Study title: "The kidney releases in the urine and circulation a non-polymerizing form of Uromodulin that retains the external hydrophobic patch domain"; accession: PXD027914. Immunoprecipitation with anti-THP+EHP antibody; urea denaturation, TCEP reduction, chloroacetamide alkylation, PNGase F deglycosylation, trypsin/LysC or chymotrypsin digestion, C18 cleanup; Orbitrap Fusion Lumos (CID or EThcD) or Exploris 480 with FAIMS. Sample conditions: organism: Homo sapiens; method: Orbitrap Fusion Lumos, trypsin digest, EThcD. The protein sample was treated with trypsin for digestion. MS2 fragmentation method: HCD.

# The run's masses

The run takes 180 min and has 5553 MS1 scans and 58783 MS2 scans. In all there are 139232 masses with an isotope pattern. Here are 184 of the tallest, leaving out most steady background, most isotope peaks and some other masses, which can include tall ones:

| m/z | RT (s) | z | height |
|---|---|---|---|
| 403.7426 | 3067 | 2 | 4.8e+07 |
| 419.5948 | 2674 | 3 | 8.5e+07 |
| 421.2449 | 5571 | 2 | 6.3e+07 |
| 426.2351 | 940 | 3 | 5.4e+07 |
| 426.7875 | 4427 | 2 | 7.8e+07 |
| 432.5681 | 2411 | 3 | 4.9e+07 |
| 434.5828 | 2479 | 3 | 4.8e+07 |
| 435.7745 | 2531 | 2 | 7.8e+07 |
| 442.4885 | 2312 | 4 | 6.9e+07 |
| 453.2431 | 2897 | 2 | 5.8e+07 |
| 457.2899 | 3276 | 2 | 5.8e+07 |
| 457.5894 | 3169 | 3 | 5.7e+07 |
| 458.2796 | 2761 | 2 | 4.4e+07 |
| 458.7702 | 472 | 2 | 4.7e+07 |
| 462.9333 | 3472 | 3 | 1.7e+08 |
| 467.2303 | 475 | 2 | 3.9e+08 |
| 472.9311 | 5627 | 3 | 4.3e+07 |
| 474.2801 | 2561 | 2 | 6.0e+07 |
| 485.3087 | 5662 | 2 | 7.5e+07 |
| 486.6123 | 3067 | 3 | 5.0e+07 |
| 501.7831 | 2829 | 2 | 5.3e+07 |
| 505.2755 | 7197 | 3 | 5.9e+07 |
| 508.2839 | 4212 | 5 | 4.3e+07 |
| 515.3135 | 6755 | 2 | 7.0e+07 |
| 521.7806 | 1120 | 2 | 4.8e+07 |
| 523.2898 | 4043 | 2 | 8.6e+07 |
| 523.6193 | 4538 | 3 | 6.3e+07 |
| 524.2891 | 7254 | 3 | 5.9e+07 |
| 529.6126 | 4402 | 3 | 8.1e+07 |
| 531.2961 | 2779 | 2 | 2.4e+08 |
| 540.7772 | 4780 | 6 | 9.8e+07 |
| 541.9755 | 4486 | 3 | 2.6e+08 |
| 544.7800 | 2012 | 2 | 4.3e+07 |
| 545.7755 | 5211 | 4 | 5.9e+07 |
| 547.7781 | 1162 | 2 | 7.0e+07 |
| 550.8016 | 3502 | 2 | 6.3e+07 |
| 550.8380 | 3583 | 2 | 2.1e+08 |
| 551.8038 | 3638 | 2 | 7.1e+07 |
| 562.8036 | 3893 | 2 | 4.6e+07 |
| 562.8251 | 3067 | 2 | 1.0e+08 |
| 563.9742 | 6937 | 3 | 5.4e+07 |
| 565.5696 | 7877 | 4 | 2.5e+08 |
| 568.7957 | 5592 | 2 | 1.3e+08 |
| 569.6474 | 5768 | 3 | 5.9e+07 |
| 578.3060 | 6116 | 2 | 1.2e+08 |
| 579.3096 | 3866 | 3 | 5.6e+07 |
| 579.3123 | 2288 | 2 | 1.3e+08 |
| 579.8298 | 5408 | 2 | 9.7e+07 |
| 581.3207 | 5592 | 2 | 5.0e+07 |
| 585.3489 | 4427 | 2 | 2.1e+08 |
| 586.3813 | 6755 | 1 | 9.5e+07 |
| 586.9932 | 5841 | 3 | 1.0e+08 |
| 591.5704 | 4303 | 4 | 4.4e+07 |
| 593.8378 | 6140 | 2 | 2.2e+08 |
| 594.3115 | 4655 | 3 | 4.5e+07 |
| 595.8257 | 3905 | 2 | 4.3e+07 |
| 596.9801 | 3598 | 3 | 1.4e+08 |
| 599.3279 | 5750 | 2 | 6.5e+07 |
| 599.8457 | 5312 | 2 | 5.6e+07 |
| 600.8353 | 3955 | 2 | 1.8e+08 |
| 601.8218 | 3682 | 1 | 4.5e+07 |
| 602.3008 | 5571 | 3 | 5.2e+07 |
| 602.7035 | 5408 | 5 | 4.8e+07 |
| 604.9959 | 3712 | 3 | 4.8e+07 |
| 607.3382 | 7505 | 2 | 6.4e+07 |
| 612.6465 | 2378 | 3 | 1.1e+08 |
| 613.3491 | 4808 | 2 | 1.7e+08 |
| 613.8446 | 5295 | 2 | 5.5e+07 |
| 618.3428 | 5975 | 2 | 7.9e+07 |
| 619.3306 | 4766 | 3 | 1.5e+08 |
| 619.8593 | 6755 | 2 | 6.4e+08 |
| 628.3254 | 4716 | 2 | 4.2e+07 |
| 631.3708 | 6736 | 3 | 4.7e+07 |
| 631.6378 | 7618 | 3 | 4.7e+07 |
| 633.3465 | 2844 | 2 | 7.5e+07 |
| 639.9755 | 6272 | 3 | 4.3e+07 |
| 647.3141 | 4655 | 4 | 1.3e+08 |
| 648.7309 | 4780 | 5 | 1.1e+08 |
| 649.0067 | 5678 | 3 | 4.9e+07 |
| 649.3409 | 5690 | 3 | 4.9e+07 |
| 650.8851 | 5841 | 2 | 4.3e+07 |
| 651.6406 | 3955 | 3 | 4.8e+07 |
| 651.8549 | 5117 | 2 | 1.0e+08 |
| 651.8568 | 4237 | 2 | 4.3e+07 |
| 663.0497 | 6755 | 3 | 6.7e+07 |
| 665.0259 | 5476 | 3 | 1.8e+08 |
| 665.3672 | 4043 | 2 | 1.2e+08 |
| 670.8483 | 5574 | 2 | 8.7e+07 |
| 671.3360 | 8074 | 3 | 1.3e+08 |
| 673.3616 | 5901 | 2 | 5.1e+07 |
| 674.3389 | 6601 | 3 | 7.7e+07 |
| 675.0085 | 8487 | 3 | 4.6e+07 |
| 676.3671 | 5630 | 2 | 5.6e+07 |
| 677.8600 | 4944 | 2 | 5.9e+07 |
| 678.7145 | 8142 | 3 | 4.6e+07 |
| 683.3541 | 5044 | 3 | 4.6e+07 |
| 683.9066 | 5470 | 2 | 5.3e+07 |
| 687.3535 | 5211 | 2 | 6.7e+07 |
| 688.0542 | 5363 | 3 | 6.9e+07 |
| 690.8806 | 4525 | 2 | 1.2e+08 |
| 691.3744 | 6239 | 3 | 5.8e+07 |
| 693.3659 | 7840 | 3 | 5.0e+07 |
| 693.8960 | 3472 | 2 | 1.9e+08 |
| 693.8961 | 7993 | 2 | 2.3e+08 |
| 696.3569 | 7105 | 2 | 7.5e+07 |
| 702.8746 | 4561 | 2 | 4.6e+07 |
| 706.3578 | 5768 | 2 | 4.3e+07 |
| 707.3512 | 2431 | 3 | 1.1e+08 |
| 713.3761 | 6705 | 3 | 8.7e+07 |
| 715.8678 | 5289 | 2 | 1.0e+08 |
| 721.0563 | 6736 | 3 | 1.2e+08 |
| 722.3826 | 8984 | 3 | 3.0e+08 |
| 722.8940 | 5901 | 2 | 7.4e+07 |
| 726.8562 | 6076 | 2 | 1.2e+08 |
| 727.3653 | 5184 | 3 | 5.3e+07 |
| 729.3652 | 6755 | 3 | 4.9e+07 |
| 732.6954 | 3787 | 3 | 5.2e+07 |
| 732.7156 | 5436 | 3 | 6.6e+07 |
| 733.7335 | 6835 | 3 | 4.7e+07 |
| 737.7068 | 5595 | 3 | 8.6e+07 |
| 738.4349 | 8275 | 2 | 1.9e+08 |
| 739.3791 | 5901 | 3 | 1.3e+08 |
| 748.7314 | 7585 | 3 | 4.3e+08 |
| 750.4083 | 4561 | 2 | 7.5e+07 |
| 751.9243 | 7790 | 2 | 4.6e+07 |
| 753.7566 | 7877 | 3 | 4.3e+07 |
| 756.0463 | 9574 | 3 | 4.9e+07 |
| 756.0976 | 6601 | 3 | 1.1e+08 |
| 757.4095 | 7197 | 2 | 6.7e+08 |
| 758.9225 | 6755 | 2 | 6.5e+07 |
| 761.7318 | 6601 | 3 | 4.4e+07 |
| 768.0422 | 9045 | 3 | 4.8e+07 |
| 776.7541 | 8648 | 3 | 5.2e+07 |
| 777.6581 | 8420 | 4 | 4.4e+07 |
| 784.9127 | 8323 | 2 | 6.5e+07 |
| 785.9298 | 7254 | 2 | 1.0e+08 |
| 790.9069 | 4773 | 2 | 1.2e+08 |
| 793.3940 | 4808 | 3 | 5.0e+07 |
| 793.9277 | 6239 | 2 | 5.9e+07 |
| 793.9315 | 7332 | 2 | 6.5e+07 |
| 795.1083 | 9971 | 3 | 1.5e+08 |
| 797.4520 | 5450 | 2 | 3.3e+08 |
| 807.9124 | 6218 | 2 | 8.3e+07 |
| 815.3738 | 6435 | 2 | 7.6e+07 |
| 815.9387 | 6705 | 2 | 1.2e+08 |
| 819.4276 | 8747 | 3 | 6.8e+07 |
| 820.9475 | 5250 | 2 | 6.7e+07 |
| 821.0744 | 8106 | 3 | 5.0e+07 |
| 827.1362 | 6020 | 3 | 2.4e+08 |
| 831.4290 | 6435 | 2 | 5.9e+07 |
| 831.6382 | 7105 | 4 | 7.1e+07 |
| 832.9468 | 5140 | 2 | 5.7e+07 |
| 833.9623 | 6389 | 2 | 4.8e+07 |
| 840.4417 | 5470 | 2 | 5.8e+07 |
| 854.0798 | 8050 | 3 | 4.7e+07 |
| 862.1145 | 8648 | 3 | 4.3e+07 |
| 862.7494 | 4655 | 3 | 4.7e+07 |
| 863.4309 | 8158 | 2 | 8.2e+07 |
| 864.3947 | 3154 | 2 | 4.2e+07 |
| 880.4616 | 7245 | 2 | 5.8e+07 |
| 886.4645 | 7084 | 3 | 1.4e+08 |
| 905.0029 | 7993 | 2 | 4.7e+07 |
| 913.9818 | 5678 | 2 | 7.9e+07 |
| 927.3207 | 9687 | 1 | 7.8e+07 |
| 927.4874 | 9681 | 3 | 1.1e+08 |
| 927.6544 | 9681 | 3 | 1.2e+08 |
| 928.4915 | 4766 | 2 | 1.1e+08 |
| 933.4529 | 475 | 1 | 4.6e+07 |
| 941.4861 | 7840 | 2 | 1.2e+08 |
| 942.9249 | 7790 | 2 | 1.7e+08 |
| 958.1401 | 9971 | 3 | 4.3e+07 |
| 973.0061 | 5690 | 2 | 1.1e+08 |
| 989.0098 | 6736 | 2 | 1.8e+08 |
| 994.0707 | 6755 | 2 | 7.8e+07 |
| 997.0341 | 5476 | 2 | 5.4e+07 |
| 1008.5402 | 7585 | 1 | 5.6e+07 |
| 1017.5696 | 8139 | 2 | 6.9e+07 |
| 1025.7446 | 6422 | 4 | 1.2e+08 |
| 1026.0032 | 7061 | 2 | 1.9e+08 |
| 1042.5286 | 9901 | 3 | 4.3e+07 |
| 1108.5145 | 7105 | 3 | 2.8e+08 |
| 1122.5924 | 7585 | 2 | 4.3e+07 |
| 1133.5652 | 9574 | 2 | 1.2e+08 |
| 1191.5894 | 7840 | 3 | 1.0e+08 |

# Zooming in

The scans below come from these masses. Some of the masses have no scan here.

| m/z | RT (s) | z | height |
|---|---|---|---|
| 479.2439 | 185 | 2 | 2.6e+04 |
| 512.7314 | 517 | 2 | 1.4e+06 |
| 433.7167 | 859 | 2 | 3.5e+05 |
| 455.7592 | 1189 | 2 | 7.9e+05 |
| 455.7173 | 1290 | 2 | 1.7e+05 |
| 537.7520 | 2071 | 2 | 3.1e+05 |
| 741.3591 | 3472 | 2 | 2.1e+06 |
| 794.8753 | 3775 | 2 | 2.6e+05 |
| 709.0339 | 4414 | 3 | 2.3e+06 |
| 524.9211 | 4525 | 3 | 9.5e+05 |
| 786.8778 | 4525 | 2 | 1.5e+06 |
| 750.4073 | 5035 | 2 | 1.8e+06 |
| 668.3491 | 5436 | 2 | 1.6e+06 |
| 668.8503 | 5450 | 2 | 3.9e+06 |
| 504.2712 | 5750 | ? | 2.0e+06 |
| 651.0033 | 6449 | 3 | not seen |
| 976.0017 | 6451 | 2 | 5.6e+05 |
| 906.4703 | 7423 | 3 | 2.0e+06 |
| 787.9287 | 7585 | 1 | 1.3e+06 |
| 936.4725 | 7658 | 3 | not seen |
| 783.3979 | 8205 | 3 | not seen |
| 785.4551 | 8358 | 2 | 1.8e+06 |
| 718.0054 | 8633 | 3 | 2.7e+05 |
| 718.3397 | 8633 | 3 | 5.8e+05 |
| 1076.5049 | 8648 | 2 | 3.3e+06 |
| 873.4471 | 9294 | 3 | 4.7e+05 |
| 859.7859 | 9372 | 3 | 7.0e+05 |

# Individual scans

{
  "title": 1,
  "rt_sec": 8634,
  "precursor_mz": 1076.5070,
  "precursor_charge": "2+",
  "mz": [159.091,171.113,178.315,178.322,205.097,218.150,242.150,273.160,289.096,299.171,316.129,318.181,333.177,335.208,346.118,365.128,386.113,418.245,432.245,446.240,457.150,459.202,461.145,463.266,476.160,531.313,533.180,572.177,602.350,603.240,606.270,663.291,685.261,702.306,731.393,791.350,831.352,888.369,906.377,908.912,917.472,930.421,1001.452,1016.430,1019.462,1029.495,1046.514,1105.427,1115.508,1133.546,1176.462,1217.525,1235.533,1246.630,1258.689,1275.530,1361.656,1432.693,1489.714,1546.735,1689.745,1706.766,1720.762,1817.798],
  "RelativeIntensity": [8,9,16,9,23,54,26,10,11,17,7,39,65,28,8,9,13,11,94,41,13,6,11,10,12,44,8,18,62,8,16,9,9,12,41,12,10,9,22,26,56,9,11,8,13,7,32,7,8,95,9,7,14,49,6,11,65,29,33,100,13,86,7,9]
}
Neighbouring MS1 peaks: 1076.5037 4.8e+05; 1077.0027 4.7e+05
Labelled peaks: 1546.735 [y15], 1133.546 [y10], 432.245 [y4], 1706.766 [y16], 1361.656 [y12], 333.177 [y3], 602.350 [y6], 917.472 [y8], 218.150 [y2], 1246.630 [y11], 531.313 [y5], 446.240 [b4], 731.393 [y7], 318.181 [b3], 1489.714 [y14], 1046.514 [y9], 1432.693 [y13], 908.912 [y17-H2O++], 242.150 [int(LQ)], 205.097 [b2], 906.377 [b9], 299.171 [int(GLQ)], 606.270 [b5], 1235.533 [b12], 1689.745 [y16-NH3], 1019.462 [b10], 702.306 [b7-H2O], 791.350 [b8], 289.096 [int(QC[Carbamidomethyl])], 418.245 [a4], 1001.452 [b10-H2O], 171.113 [int(GL)], 663.291 [b6], 888.369 [b9-H2O], 1817.798 [y17-NH3], 159.091 [immonium W], 346.118 [int(QC[Carbamidomethyl]G)], 1217.525 [b12-H2O], 316.129 [int(EW)], 1720.762 [b16], 1029.495 [y9-NH3], 459.202 [int(GLQC[Carbamidomethyl])]
Best match: FGLQC[Carbamidomethyl]GGADLSEWEAVVDAK (99%)

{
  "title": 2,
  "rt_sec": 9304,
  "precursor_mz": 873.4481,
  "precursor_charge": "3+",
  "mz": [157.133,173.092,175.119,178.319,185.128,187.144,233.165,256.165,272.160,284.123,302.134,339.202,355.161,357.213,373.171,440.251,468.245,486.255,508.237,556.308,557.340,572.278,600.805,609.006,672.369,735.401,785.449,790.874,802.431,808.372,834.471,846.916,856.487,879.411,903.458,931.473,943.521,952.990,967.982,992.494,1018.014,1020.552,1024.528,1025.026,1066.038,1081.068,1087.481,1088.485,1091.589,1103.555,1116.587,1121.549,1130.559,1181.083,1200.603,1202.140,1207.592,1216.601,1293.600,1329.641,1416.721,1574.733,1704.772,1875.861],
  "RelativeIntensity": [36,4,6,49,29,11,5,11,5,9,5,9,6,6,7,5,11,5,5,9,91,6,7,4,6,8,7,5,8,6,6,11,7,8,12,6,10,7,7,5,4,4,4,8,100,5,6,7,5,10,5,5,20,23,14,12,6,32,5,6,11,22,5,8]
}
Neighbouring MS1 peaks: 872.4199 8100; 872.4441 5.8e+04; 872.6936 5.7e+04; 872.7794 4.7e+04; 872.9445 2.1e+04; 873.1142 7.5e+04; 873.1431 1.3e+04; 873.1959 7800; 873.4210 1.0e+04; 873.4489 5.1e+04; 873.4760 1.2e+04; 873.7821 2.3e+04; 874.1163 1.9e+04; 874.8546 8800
Labelled peaks: nothing assigned
Best match: no peptide assigned

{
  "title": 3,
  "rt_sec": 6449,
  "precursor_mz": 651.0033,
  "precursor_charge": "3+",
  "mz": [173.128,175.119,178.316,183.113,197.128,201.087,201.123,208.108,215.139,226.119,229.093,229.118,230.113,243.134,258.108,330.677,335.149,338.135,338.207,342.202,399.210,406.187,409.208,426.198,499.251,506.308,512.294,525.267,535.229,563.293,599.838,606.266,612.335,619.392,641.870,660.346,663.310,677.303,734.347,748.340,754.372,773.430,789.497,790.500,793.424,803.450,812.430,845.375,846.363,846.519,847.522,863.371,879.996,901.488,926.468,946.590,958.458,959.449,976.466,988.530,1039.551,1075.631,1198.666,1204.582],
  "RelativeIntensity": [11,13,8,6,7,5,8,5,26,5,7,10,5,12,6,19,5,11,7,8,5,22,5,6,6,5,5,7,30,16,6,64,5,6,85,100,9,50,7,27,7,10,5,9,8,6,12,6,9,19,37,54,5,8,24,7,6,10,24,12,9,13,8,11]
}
Labelled peaks: 660.346 [y5], 330.677 [y5++], 563.293 [y4], 175.119 [y1], 173.128 [a2], 773.430 [y6], 201.123 [b2], 901.488 [y7], 183.113 [b2-H2O], 499.251 [b5-H2O], 612.335 [b6-H2O]
Best match: SLNTTISGFEQLPPQYR (90%)
Probably co-isolated: LGSNYQAELLDAAAEAC[Carbamidomethyl]R [z=3] - 335.149 [y2], 406.187 [y3], 535.229 [y4], 606.266 [y5], 663.310 [b6], 677.303 [y6], 734.347 [b7], 748.340 [y7], 863.371 [y8], 1204.582 [b11]

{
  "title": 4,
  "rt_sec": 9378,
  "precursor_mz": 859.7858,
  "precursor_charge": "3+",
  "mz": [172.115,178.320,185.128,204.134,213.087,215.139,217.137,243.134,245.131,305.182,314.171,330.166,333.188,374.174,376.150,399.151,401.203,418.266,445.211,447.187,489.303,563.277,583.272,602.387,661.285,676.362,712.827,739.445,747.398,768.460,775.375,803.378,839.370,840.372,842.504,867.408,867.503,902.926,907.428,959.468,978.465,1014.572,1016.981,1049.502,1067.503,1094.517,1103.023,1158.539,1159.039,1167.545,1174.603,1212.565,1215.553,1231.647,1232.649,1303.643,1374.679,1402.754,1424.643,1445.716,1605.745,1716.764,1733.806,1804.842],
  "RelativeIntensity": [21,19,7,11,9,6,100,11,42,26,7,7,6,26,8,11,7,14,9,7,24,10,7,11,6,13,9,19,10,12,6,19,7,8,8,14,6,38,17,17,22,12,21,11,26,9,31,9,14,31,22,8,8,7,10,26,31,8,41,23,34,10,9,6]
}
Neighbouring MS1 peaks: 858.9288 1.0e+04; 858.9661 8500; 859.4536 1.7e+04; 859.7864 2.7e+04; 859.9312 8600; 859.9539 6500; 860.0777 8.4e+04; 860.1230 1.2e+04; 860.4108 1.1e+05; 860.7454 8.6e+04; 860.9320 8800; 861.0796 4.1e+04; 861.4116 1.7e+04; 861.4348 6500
Labelled peaks: 1424.643 [y13], 978.465 [y9], 907.428 [y8], 676.362 [y6], 768.460 [b8], 1049.502 [y10], 747.398 [y7], 563.277 [y5], 712.827 [y13++], 1212.565 [y11], 185.128 [b2], 333.188 [y3]
Best match: ALLAGTQIIATVPDYAAC[Carbamidomethyl]ALTEGTR via the M+1 peak (90%)

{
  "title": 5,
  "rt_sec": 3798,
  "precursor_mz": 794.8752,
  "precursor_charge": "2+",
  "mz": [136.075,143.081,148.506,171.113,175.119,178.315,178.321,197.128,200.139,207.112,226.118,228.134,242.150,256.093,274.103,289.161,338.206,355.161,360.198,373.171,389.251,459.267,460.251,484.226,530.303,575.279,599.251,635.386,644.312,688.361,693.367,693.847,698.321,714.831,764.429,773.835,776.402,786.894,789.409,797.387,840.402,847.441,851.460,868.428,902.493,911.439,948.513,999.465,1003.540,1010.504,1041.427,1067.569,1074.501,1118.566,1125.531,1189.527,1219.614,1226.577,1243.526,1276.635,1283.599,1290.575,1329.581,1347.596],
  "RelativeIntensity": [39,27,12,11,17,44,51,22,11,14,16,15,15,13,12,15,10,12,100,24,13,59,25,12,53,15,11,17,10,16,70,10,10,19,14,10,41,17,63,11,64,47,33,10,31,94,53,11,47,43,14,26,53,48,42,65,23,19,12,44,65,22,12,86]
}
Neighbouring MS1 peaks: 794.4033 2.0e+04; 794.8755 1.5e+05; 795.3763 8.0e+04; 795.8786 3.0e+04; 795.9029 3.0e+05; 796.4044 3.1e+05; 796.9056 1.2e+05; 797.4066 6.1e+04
Labelled peaks: 360.198 [y3], 911.439 [y8], 1347.596 [y12], 693.367 [y6], 1283.599 [y12-CH4SO], 1189.527 [y10], 840.402 [y7], 459.267 [y4], 530.303 [y5], 1074.501 [y9], 847.441 [y8-CH4SO], 1010.504 [y9-CH4SO], 1125.531 [y10-CH4SO], 776.402 [y7-CH4SO], 136.075 [immonium Y], 143.081 [b2], 373.171 [int(VGTD)], 1290.575 [y11], 1226.577 [y11-CH4SO], 714.831 [y13-H2O++], 175.119 [y1], 228.134 [int(AVG)], 242.150 [b3], 289.161 [y2], 1041.427 [b10-H2O], 256.093 [int(GTD-H2O)], 274.103 [int(GTD)], 1329.581 [y12-H2O], 171.113 [int(AV)]
Best match: AAVGTDYAM[Oxidation]YAVANR (99%)

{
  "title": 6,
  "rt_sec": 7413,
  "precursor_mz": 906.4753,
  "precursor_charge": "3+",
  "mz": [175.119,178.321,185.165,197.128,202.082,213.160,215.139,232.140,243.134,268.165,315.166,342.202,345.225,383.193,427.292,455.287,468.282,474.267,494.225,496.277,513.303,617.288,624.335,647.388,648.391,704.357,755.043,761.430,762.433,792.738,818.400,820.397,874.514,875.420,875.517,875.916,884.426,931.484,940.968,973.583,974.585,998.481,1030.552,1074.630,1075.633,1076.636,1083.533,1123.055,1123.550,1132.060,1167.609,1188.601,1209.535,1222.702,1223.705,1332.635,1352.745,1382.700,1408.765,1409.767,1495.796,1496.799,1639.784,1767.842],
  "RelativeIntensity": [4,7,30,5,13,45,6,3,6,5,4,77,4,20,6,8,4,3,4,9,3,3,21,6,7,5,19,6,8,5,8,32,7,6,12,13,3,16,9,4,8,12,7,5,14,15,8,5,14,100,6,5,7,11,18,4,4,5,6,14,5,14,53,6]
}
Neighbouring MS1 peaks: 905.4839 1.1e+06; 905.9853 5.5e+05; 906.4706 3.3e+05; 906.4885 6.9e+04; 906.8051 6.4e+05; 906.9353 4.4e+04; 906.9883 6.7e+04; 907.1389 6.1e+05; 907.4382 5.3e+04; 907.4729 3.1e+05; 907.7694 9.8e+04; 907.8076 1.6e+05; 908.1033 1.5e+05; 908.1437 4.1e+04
Labelled peaks: 1132.060 [y21++], 342.202 [b3], 1639.784 [y15], 213.160 [b2], 820.397 [y15++], 185.165 [a2], 624.335 [int(PGIDIQ)], 383.193 [int(PGID)], 931.484 [y8], 1123.550 [y21-NH3++], 875.916 [y16-NH3++], 998.481 [y18++], 940.968 [y17++], 496.277 [int(PGIDI)], 1083.533 [y20++], 455.287 [b4], 818.400 [y7], 1030.552 [y9], 1767.842 [y16], 215.139 [int(IE-CO)], 1167.609 [y10], 243.134 [int(IE)], 875.420 [y16-H2O++], 427.292 [a4], 1382.700 [y13], 1123.055 [y21-H2O++], 1188.601 [y22++], 268.165 [int(IPG)], 792.738 [y22+++], 704.357 [y6], 345.225 [y3], 175.119 [y1], 474.267 [y4], 884.426 [y16++], 232.140 [y2]
Best match: VIEIPGIDIQPC[Carbamidomethyl]GGTHVLNTEEIGR (90%)
Probably co-isolated: SNLSGEFTVINPYLVR [z=2] - 202.082 [b2], 315.166 [b3], 647.388 [y5], 761.430 [y6], 874.514 [y7], 973.583 [y8], 1074.630 [y9]

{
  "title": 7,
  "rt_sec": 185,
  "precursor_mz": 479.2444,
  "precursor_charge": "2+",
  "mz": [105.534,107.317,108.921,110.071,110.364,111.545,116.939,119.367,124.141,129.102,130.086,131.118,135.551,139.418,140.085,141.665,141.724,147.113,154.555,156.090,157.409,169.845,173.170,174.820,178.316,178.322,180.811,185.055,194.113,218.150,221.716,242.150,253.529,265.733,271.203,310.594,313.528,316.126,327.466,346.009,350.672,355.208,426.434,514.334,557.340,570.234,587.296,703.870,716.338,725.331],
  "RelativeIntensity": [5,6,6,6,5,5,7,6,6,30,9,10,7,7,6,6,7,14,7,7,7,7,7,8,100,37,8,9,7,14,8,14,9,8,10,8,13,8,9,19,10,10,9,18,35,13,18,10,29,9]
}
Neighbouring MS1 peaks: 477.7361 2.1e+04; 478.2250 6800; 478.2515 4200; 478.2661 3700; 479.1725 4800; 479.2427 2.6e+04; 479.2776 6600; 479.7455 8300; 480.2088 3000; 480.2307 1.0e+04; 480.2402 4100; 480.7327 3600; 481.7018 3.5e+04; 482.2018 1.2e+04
Labelled peaks: 129.102 [y1-H2O], 716.338 [y6], 587.296 [y5], 218.150 [y2], 147.113 [y1], 242.150 [b2], 355.208 [y3], 130.086 [y1-NH3], 110.071 [immonium H]
Best match: LQEMTHAK (99%)

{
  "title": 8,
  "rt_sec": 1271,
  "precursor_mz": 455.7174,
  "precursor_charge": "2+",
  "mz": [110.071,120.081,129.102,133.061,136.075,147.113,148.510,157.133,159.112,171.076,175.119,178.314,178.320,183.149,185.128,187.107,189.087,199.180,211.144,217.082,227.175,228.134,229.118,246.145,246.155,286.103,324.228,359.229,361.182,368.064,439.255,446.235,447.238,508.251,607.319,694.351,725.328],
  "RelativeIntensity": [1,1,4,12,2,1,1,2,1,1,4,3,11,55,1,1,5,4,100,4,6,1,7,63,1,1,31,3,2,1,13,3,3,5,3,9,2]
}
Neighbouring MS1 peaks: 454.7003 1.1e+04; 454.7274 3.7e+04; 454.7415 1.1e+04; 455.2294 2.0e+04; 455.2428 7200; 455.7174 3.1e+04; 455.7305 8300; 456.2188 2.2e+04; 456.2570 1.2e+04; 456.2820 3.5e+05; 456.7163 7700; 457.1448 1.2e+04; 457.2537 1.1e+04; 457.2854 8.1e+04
Labelled peaks: 694.351 [y6], 189.087 [a2], 508.251 [y4], 175.119 [y1], 217.082 [b2], 607.319 [y5], 361.182 [y3], 120.081 [immonium F], 286.103 [b3-H2O]
Best match: SESVFADR (90%)

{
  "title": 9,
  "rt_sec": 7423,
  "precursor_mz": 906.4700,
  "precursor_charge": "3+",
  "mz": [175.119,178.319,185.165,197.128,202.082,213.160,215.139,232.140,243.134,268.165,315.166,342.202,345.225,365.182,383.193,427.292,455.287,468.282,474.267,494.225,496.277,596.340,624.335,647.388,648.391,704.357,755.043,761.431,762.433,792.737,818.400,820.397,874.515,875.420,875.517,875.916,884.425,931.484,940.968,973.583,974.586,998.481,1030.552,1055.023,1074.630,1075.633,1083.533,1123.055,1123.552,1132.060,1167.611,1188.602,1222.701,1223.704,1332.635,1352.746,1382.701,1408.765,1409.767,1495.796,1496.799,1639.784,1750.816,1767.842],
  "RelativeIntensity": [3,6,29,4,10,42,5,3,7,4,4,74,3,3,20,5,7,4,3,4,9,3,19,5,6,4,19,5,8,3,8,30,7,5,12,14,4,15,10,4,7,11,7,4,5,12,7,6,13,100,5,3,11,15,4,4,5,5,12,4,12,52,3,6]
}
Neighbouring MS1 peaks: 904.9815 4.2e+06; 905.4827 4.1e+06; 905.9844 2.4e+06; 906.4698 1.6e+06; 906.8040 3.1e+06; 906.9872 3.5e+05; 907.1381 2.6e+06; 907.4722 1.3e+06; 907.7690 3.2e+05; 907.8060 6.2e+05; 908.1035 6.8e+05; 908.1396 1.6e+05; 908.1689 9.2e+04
Same precursor as scan 6 and at about the same time. The peaks in common include scan 6's y16, y16++, y17++, y18++, y20++, y21++, y22++ and y22+++.
Labelled peaks: 1132.060 [y21++], 342.202 [b3], 1639.784 [y15], 213.160 [b2], 820.397 [y15++], 185.165 [a2], 383.193 [int(PGID)], 624.335 [int(PGIDIQ)], 931.484 [y8], 875.916 [y16-NH3++], 1123.552 [y21-NH3++], 998.481 [y18++], 940.968 [y17++], 496.277 [int(PGIDI)], 818.400 [y7], 455.287 [b4], 243.134 [int(IE)], 1083.533 [y20++], 1030.552 [y9], 1123.055 [y21-H2O++], 1767.842 [y16], 1167.611 [y10], 875.420 [y16-H2O++], 427.292 [a4], 1382.701 [y13], 215.139 [int(IE-CO)], 704.357 [y6], 884.425 [y16++], 268.165 [int(IPG)], 1055.023 [y19++], 1188.602 [y22++], 232.140 [y2], 175.119 [y1], 345.225 [y3], 474.267 [y4], 792.737 [y22+++], 1750.816 [y16-NH3]
Best match: VIEIPGIDIQPC[Carbamidomethyl]GGTHVLNTEEIGR (99%)
Probably co-isolated: SNLSGEFTVINPYLVR [z=2] - 202.082 [b2], 315.166 [b3], 647.388 [y5], 761.431 [y6], 874.515 [y7], 973.583 [y8], 1074.630 [y9]

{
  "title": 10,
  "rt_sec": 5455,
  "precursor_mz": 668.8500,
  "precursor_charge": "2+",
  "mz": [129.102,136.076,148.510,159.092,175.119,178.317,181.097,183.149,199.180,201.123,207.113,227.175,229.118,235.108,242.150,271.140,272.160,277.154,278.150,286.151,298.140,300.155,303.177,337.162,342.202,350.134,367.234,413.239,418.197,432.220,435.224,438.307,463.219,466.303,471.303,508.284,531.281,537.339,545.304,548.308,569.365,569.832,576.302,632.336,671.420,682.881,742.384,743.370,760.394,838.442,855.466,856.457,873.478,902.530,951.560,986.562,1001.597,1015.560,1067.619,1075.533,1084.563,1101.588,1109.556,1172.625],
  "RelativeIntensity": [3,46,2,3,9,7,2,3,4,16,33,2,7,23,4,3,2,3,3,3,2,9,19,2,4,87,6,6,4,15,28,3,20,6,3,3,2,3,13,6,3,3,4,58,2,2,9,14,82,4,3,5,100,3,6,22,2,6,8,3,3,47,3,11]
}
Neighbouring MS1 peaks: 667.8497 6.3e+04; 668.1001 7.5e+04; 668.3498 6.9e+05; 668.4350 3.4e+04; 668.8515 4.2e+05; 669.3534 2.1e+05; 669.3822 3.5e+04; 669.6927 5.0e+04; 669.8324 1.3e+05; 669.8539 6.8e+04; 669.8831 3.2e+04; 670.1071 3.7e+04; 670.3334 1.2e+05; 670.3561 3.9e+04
Labelled peaks: 873.478 [y7], 350.134 [b3], 760.394 [y6], 632.336 [y5], 1101.588 [y9], 136.076 [immonium Y], 207.113 [a2], 435.224 [a4], 235.108 [b2], 986.562 [y8], 463.219 [b4], 303.177 [y2], 201.123 [int(SI)], 432.220 [y3], 743.370 [y6-NH3], 545.304 [y4], 1172.625 [y10], 742.384 [y6-H2O], 300.155 [int(ADI)], 175.119 [y1], 229.118 [int(DI)], 413.239 [int(ADIL)], 548.308 [a5], 856.457 [y7-NH3], 576.302 [b5], 242.150 [int(LQ)], 199.180 [int(IL-CO)], 342.202 [int(DIL)], 286.151 [y2-NH3], 1084.563 [y9-NH3], 855.466 [y7-H2O], 227.175 [int(IL)]
Best match: YADILQSIEQR via the M+1 peak (99%)

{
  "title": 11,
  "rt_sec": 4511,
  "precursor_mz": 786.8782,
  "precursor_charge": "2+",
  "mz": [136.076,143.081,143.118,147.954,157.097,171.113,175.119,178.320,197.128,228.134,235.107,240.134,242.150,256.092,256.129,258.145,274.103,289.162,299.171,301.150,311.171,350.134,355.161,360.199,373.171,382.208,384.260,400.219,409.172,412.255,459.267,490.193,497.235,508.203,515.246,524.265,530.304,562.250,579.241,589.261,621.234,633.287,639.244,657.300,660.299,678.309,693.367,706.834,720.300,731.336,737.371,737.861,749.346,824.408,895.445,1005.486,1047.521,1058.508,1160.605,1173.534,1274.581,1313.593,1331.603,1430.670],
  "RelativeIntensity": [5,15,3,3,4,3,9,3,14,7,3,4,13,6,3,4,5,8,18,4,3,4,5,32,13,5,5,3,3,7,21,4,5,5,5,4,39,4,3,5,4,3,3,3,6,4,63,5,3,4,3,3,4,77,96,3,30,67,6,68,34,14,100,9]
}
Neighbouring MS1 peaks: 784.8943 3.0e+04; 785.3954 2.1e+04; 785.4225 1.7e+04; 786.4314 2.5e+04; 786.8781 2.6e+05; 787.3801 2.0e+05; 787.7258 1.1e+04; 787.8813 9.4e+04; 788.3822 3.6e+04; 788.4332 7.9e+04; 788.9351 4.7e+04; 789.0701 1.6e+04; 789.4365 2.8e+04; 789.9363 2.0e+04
Relative to scan 5, this peptide measures about 15.99 Da lighter. Recurring here: that scan's b2, b3, y1, y2, y3, y4, y5 and y6. Shifted by that mass: that scan's y7 to 824.408, y8 to 895.445, y9 to 1058.508, y10 to 1173.534, y11 to 1274.581.
Labelled peaks: 1331.603 [y12], 895.445 [y8], 824.408 [y7], 1173.534 [y10], 1058.508 [y9], 693.367 [y6], 530.304 [y5], 1274.581 [y11], 360.199 [y3], 459.267 [y4], 299.171 [b4], 143.081 [b2], 1313.593 [y12-H2O], 242.150 [b3], 373.171 [int(VGTD)], 1430.670 [y13], 175.119 [y1], 289.162 [y2], 228.134 [int(AVG)], 256.092 [int(GTD-H2O)], 660.299 [b7-H2O], 515.246 [b6], 497.235 [b6-H2O], 706.834 [y13-H2O++], 136.076 [immonium Y], 382.208 [b5-H2O], 274.103 [int(GTD)], 157.097 [int(VG)], 240.134 [int(VGT-H2O)], 678.309 [b7], 350.134 [int(DYA)], 749.346 [b8], 731.336 [b8-H2O], 258.145 [int(VGT)], 400.219 [b5], 171.113 [int(AV)], 143.118 [int(AV-CO)], 657.300 [y12-H2O++], 235.107 [int(YA)]
Best match: AAVGTDYAMYAVANR (99%)

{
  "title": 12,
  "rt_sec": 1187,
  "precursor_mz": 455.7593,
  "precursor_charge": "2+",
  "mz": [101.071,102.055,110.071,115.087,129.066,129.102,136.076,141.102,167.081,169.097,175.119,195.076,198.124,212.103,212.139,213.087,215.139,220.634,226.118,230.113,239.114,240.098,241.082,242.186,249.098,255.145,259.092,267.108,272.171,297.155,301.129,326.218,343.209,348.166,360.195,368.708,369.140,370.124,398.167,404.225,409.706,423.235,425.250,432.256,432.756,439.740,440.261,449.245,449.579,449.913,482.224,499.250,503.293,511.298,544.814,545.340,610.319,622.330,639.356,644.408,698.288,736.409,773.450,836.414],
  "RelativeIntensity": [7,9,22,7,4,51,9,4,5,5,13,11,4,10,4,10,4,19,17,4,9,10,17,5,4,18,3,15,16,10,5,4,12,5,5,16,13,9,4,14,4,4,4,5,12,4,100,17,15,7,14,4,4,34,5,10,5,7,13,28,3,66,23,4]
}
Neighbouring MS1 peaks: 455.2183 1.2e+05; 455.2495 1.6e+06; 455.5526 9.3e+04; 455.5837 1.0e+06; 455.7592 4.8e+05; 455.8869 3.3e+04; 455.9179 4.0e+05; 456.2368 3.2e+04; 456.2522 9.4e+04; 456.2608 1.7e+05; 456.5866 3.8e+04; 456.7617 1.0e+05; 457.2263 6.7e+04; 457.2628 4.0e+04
Labelled peaks: 644.408 [y6], 773.450 [y7], 110.071 [immonium H], 267.108 [b2], 175.119 [y1], 545.340 [y5], 102.055 [immonium E], 239.114 [a2], 348.166 [b3-H2O], 432.256 [y4], 249.098 [b2-H2O]
Best match: HEVISIGR (99%)
Probably co-isolated: QEELKPQAPAPR [z=3] - 272.171 [y2], 343.209 [y3], 440.261 [y4], 511.298 [y5], 639.356 [y6], 736.409 [y7]

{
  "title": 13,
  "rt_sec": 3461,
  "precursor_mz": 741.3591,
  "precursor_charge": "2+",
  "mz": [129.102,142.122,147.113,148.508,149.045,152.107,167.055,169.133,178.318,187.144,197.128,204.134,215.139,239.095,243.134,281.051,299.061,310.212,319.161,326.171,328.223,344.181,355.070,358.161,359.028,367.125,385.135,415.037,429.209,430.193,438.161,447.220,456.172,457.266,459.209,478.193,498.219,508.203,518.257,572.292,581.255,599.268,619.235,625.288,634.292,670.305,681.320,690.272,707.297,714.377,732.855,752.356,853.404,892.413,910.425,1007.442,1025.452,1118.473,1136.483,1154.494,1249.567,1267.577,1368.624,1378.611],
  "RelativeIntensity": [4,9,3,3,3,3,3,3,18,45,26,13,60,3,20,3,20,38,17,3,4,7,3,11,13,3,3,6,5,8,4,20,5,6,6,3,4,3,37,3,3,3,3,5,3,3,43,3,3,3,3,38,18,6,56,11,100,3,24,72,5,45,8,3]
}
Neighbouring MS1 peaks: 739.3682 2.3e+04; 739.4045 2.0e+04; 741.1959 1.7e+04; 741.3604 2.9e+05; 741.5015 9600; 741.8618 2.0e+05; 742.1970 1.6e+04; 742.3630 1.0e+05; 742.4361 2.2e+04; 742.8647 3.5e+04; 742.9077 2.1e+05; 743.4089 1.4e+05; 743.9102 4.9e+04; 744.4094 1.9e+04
Labelled peaks: 1025.452 [y10], 1154.494 [y11], 215.139 [b2], 910.425 [y9], 187.144 [a2], 1267.577 [y12], 681.320 [y6], 752.356 [y7], 310.212 [b3-H2O], 518.257 [y5], 197.128 [b2-H2O], 1136.483 [y11-H2O], 243.134 [int(LE)], 447.220 [y4], 853.404 [y8], 319.161 [y3], 204.134 [y2], 1007.442 [y10-H2O], 358.161 [int(LED)], 1368.624 [y13], 430.193 [y4-NH3], 344.181 [int(TLE)], 457.266 [b4], 459.209 [int(TLED)], 892.413 [y9-H2O], 625.288 [y12-H2O++], 429.209 [y4-H2O], 1249.567 [y12-H2O], 129.102 [y1-H2O], 328.223 [b3], 147.113 [y1], 572.292 [b5], 634.292 [y12++], 326.171 [int(TLE-H2O)], 478.193 [int(YAQD)]
Best match: LTLEDGTAYAQDGK (99%)

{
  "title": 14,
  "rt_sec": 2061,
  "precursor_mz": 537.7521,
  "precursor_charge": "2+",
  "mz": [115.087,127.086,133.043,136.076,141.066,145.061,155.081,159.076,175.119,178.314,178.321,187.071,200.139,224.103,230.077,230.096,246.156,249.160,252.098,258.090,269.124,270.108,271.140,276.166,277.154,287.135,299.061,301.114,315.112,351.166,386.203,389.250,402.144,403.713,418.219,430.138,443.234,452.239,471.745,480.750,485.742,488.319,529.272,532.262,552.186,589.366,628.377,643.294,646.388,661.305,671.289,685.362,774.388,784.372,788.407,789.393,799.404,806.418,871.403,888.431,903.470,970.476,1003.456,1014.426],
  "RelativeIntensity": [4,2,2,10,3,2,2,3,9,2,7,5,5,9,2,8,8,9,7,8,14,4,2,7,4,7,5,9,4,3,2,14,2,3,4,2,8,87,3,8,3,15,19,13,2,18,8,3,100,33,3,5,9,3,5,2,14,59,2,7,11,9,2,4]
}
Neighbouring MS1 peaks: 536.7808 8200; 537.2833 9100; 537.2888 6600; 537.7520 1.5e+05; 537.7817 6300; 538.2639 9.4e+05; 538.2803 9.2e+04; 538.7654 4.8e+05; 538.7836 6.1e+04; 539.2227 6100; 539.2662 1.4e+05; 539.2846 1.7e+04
Labelled peaks: 661.305 [y5], 532.262 [y4], 774.388 [y6], 175.119 [y1], 301.114 [b3], 888.431 [y7], 187.071 [b2], 418.219 [y3], 643.294 [y5-H2O], 159.076 [a2], 1003.456 [y8], 871.403 [y7-NH3]
Best match: ADNIENGWR (99%)

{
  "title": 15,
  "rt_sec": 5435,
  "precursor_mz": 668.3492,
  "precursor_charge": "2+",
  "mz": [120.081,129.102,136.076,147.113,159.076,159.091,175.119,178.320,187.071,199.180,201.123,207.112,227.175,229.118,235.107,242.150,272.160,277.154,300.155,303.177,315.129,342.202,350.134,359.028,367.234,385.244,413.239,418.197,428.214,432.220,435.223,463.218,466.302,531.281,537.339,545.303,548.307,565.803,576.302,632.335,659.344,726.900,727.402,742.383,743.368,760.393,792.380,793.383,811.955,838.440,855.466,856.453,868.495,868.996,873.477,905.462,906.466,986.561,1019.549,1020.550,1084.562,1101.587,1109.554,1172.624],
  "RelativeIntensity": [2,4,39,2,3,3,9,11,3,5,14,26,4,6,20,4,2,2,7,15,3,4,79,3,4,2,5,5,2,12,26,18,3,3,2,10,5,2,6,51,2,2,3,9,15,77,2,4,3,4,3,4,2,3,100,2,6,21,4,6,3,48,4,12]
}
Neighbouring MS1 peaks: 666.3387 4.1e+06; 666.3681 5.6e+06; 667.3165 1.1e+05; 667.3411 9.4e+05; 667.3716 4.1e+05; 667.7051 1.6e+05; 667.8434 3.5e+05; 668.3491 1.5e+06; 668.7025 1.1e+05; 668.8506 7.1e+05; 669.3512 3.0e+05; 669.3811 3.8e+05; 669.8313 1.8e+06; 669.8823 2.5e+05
Labelled peaks: 873.477 [y7], 350.134 [b3], 760.393 [y6], 632.335 [y5], 1101.587 [y9], 136.076 [immonium Y], 435.223 [a4], 207.112 [a2], 986.561 [y8], 235.107 [b2], 463.218 [b4], 743.368 [y6-NH3], 303.177 [y2], 201.123 [int(SI)], 432.220 [y3], 1172.624 [y10], 545.303 [y4], 742.383 [y6-H2O], 175.119 [y1], 300.155 [int(ADI)], 576.302 [b5], 229.118 [int(DI)], 413.239 [int(ADIL)], 548.307 [a5], 199.180 [int(IL-CO)], 856.453 [y7-NH3], 342.202 [int(DIL)], 227.175 [int(IL)], 242.150 [int(LQ)], 187.071 [int(AD)], 1084.562 [y9-NH3], 159.076 [int(AD-CO)], 855.466 [y7-H2O], 659.344 [parent-H2O++]
Best match: YADILQSIEQR (99%)

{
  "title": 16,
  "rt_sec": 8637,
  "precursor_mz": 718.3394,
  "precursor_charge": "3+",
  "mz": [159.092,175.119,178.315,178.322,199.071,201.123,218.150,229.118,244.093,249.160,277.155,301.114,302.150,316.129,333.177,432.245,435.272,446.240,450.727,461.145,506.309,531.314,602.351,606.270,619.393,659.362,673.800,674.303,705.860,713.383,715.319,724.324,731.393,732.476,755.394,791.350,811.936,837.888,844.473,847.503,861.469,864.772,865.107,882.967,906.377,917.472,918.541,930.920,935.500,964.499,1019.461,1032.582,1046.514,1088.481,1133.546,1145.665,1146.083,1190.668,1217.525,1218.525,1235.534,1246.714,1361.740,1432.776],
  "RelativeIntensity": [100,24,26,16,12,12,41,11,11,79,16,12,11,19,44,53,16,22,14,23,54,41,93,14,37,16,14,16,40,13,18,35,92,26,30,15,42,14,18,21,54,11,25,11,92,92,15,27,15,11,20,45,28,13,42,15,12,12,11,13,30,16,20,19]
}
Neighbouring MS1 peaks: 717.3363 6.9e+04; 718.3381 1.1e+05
Labelled peaks: 159.092 [immonium W], 602.351 [y6], 917.472 [y8], 906.377 [b9], 731.393 [y7], 432.245 [y4], 333.177 [y3], 1133.546 [y10], 218.150 [y2], 531.314 [y5], 1235.534 [b12], 1046.514 [y9], 446.240 [b4], 1019.461 [b10], 316.129 [int(EW)], 791.350 [b8], 606.270 [b5], 450.727 [y8-NH3++], 1218.525 [b12-H2O 13C], 1088.481 [b11-H2O], 713.383 [y7-H2O], 201.123 [y2-NH3], 301.114 [int(GGAD)], 1217.525 [b12-H2O], 229.118 [int(DL)], 244.093 [int(GAD)]
Best match: FGLQC[Carbamidomethyl]GGADLSEWEAVVDAK via the M+1 peak (99%)

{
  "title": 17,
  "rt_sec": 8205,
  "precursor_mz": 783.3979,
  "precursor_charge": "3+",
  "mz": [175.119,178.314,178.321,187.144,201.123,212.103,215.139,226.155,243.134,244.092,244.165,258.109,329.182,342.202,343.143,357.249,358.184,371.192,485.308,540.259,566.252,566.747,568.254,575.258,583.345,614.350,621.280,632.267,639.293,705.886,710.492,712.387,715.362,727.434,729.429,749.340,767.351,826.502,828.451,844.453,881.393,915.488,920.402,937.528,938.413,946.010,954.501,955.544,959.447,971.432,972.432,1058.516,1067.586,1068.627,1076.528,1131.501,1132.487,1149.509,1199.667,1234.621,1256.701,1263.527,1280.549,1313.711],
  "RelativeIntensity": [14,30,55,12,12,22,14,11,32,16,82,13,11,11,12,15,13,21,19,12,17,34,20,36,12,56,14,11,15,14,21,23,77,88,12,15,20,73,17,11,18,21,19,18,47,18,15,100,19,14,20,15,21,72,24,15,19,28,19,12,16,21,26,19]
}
Labelled peaks: 955.544 [y8], 727.434 [y6], 244.165 [y2], 826.502 [y7], 1068.627 [y9], 614.350 [y5], 938.413 [b9], 575.258 [b12++], 566.747 [b12-NH3++], 243.134 [int(LE)], 1149.509 [b12], 1280.549 [b13], 212.103 [int(GPG)], 371.192 [int(LEQ)], 1263.527 [b13-NH3], 767.351 [b7], 568.254 [b5], 1132.487 [b12-NH3], 1199.667 [y10], 485.308 [y4], 920.402 [b9-H2O], 1313.711 [y12], 937.528 [y8-H2O], 881.393 [b8], 566.252 [b12-H2O++], 1256.701 [y11], 357.249 [y3], 749.340 [b7-H2O], 639.293 [b6], 1131.501 [b12-H2O], 621.280 [b6-H2O], 215.139 [int(LE-CO)], 705.886 [y13++], 258.109 [int(EQ)], 343.143 [int(PGGM)], 540.259 [a5], 342.202 [int(LEV)], 226.155 [y2-H2O], 632.267 [b13-NH3++]
Best match: EMGHLAQNGPGGMLEVLEQLPK (99%)

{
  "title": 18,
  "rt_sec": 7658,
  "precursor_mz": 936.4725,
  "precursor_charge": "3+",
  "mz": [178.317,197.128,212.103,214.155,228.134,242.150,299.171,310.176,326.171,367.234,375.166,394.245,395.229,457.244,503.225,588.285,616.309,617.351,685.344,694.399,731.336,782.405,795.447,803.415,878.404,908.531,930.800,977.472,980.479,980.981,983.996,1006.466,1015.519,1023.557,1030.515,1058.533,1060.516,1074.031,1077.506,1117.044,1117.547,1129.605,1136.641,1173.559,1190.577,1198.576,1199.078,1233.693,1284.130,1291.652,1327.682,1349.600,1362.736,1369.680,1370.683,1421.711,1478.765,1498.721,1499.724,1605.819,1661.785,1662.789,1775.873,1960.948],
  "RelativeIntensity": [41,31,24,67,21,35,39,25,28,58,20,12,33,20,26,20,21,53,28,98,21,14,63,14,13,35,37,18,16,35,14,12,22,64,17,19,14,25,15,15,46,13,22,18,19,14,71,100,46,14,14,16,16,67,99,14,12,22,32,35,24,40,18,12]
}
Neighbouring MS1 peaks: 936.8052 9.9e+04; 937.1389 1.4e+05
Labelled peaks: 1370.683 [y11 13C], 214.155 [a2], 1369.680 [y11], 1662.789 [y13 13C], 299.171 [b3], 930.800 [parent-NH3+++], 980.981 [y16++ 13C], 242.150 [b2], 395.229 [b4-NH3], 1499.724 [y12 13C], 685.344 [y11++], 326.171 [int(EPV)], 310.176 [y2], 1661.785 [y13], 1015.519 [b10-H2O], 1498.721 [y12], 457.244 [y3], 588.285 [y4], 1058.533 [y8], 1173.559 [y9], 980.479 [y16++], 1117.044 [y19++], 1198.576 [y20++], 394.245 [b4-H2O]
Best match: QLGIYSSVGQLYEPVDKDQVMFYK (99%)
Probably co-isolated: LNPNYQIDFVGADEPIDITPHTLAR [z=3] - 228.134 [b2], 694.399 [y6], 795.447 [y7], 908.531 [y8], 1023.557 [y9], 1136.641 [y10], 1233.693 [y11], 1362.736 [y12], 1605.819 [y15]

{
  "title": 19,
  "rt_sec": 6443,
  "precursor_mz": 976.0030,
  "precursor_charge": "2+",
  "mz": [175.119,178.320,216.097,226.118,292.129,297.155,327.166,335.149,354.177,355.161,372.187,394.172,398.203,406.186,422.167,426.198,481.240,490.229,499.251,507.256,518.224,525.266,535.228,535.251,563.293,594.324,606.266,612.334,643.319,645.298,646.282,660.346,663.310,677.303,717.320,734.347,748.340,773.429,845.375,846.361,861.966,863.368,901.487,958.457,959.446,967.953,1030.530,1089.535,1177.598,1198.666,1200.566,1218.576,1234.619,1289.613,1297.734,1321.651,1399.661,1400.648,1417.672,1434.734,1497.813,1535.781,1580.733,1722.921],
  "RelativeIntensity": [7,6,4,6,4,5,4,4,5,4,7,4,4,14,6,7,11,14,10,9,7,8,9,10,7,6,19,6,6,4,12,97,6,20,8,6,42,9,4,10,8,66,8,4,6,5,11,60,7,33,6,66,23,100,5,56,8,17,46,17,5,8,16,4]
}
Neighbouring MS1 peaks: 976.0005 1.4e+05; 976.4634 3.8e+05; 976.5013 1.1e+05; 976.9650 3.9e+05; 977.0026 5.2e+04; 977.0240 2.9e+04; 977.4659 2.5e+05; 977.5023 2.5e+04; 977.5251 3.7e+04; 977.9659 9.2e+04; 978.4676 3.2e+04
The same neutral mass as scan 3, in a different charge state and at about the same time. Recurring here: that scan's y1, y4, y5, y6 and y7.
Labelled peaks: 660.346 [y5], 1321.651 [y11], 1234.619 [y10], 1434.734 [y12], 1030.530 [y8], 499.251 [b5-H2O], 773.429 [y6], 507.256 [y8-NH3++], 901.487 [y7], 1535.781 [y13], 563.293 [y4], 1177.598 [y9], 175.119 [y1], 612.334 [b6-H2O], 643.319 [y5-NH3], 297.155 [b3-H2O], 398.203 [b4-H2O], 292.129 [int(SGF)]
Best match: SLNTTISGFEQLPPQYR (99%)
Probably co-isolated: LGSNYQAELLDAAAEAC[Carbamidomethyl]R [z=2] - 335.149 [y2], 372.187 [b4], 406.186 [y3], 535.228 [y4], 535.251 [b5], 606.266 [y5], 663.310 [b6], 677.303 [y6], 734.347 [b7], 748.340 [y7], 863.368 [y8], 1089.535 [y10], 1218.576 [y11], 1289.613 [y12], 1417.672 [y13], 1580.733 [y14]

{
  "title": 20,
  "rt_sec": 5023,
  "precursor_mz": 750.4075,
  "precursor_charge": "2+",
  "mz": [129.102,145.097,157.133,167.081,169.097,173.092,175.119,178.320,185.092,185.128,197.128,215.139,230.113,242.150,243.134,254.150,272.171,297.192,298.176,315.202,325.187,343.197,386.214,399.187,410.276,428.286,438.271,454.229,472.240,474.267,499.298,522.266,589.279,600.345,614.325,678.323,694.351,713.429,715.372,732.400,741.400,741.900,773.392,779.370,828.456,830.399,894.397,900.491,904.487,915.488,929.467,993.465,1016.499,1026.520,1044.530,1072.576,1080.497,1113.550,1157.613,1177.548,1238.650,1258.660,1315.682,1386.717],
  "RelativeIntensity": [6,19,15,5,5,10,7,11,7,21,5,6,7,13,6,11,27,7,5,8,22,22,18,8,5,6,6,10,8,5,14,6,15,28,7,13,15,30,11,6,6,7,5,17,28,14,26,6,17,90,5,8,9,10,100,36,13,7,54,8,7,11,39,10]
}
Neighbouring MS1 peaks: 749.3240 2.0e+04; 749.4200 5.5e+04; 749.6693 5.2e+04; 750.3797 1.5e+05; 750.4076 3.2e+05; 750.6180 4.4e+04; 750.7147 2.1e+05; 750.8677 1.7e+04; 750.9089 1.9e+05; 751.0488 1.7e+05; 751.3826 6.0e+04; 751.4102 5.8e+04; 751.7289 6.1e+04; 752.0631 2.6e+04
Labelled peaks: 1044.530 [y9], 915.488 [y8], 1157.613 [y10], 1315.682 [y12], 713.429 [y6], 828.456 [y7], 600.345 [y5], 272.171 [y2], 325.187 [b4-H2O], 343.197 [b4], 185.128 [b2], 386.214 [y3], 157.133 [a2], 499.298 [y4], 242.150 [b3], 1258.660 [y11], 1386.717 [y13], 1026.520 [y9-H2O], 315.202 [a4], 230.113 [int(AGT)], 741.900 [parent-H2O++ 13C], 175.119 [y1], 438.271 [b5-H2O], 741.400 [parent-H2O++], 243.134 [int(LE)], 215.139 [int(TL)], 197.128 [int(TL-H2O)]
Best match: IAGTLESDLTLNPR (99%)

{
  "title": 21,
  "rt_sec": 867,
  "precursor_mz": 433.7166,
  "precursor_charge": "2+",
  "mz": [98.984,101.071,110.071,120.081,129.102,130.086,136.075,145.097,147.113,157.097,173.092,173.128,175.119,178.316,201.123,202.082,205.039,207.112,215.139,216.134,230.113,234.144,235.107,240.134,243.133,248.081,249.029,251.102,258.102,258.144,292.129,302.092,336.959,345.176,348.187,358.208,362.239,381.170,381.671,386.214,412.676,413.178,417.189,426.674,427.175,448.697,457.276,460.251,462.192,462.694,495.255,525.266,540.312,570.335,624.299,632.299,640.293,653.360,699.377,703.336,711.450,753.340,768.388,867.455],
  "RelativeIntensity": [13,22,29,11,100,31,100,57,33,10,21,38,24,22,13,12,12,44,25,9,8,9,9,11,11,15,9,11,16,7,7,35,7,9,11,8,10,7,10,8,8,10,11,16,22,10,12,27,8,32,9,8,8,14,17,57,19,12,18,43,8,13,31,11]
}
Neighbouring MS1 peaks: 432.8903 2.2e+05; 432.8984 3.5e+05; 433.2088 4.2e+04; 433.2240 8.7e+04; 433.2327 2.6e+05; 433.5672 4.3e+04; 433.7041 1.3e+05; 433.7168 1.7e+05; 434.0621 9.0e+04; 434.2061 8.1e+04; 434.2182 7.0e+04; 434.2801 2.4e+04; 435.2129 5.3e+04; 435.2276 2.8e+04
Labelled peaks: 129.102 [y1-H2O], 147.113 [y1], 130.086 [y1-NH3], 215.139 [a2], 624.299 [y5], 753.340 [y6], 120.081 [immonium F], 348.187 [y3], 243.133 [b2], 495.255 [y4]
Best match: LEEFSNK (85%)
Probably co-isolated: KTAGVTVDYQSK [z=3] - 234.144 [y2], 358.208 [b4], 457.276 [b5], 525.266 [y4], 640.293 [y5]

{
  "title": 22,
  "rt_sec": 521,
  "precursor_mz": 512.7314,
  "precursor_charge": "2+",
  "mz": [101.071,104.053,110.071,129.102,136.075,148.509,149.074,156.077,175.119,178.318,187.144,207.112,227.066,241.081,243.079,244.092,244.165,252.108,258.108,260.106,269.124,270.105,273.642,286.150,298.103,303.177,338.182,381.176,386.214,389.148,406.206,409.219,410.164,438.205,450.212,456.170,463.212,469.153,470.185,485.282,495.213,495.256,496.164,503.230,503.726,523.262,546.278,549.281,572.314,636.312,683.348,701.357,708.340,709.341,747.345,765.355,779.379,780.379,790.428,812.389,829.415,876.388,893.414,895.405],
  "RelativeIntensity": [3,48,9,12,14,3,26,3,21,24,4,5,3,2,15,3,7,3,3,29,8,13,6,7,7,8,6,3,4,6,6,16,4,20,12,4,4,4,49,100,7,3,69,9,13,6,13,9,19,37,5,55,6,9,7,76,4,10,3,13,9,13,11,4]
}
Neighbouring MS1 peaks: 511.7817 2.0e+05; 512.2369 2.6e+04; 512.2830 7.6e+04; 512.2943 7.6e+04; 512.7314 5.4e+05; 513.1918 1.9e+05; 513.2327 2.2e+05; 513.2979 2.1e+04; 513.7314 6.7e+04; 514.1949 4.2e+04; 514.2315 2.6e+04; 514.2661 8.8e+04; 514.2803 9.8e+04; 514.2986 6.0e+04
Labelled peaks: 485.282 [y4-CH4SO], 765.355 [y6], 701.357 [y6-CH4SO], 104.053 [immonium M], 636.312 [y5], 260.106 [b2], 175.119 [y1], 438.205 [y7-H2O++], 572.314 [y5-CH4SO], 243.079 [b2-NH3], 503.726 [parent-H2O++], 876.388 [y7-NH3], 450.212 [y3], 893.414 [y7], 549.281 [y4], 829.415 [y7-CH4SO], 303.177 [y2], 286.150 [y2-NH3], 747.345 [y6-H2O], 389.148 [b3], 386.214 [y3-CH4SO], 101.071 [immonium Q]
Best match: MQESVM[Oxidation]QR (99%)

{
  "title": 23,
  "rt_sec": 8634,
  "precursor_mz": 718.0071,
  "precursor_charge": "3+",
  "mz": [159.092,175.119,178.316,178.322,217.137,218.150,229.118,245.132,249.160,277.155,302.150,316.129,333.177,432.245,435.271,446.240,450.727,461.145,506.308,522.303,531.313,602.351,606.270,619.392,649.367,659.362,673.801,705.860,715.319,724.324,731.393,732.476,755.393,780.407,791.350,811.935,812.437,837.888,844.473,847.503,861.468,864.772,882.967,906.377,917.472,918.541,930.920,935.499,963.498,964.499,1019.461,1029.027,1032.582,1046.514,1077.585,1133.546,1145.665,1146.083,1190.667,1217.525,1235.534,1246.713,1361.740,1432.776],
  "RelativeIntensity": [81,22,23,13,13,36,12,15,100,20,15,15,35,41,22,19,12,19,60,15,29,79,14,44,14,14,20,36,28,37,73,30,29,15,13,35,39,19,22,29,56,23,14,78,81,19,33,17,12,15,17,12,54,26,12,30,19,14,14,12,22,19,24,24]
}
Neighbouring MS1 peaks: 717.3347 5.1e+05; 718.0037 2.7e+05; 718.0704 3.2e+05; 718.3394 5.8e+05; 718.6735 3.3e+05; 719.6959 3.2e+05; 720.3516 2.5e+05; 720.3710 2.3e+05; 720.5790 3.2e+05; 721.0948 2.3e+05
Same neutral mass as scan 1, in a different charge state and at about the same time. Shared peaks include scan 1's y3, y4, y5, y6, y7, y8, y9 and y10.
Labelled peaks: 159.092 [immonium W], 917.472 [y8], 602.351 [y6], 906.377 [b9], 731.393 [y7], 432.245 [y4], 218.150 [y2], 333.177 [y3], 1133.546 [y10], 531.313 [y5], 1046.514 [y9], 1235.534 [b12], 446.240 [b4], 1019.461 [b10], 606.270 [b5], 791.350 [b8], 450.727 [y8-NH3++], 1217.525 [b12-H2O]
Best match: FGLQC[Carbamidomethyl]GGADLSEWEAVVDAK (99%)
Probably co-isolated: IYPGFPHGMPTTHADTINADLLAFIR [z=4] - 175.119 [y1], 277.155 [b2], 435.271 [y3], 506.308 [y4], 619.392 [y5], 732.476 [y6], 847.503 [y7], 918.541 [y8], 1032.582 [y9], 1145.665 [y10], 1246.713 [y11], 1361.740 [y12], 1432.776 [y13]

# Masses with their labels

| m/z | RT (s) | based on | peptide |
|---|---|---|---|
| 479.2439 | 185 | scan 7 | LQEMTHAK |
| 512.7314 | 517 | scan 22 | MQESVM[Oxidation]QR |
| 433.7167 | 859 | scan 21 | LEEFSNK |
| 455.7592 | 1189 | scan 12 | HEVISIGR |
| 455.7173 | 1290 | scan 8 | SESVFADR |
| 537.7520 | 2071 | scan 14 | ADNIENGWR |
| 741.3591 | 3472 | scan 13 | LTLEDGTAYAQDGK |
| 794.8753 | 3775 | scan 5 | AAVGTDYAM[Oxidation]YAVANR |
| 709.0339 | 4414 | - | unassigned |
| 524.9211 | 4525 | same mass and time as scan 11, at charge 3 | AAVGTDYAMYAVANR |
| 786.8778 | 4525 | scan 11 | AAVGTDYAMYAVANR |
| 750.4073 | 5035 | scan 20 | IAGTLESDLTLNPR |
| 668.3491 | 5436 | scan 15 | YADILQSIEQR |
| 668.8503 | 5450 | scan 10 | YADILQSIEQR via the M+1 peak |
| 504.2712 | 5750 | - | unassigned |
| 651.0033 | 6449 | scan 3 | SLNTTISGFEQLPPQYR |
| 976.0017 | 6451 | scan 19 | SLNTTISGFEQLPPQYR |
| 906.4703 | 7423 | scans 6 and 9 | VIEIPGIDIQPC[Carbamidomethyl]GGTHVLNTEEIGR |
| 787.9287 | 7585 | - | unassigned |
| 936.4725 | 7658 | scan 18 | QLGIYSSVGQLYEPVDKDQVMFYK |
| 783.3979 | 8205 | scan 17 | EMGHLAQNGPGGMLEVLEQLPK |
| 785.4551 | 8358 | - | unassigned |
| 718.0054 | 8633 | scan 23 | FGLQC[Carbamidomethyl]GGADLSEWEAVVDAK |
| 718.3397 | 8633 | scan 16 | FGLQC[Carbamidomethyl]GGADLSEWEAVVDAK via the M+1 peak |
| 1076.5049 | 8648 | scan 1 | FGLQC[Carbamidomethyl]GGADLSEWEAVVDAK |
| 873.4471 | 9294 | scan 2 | unassigned |
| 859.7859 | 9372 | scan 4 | ALLAGTQIIATVPDYAAC[Carbamidomethyl]ALTEGTR via the M+1 peak |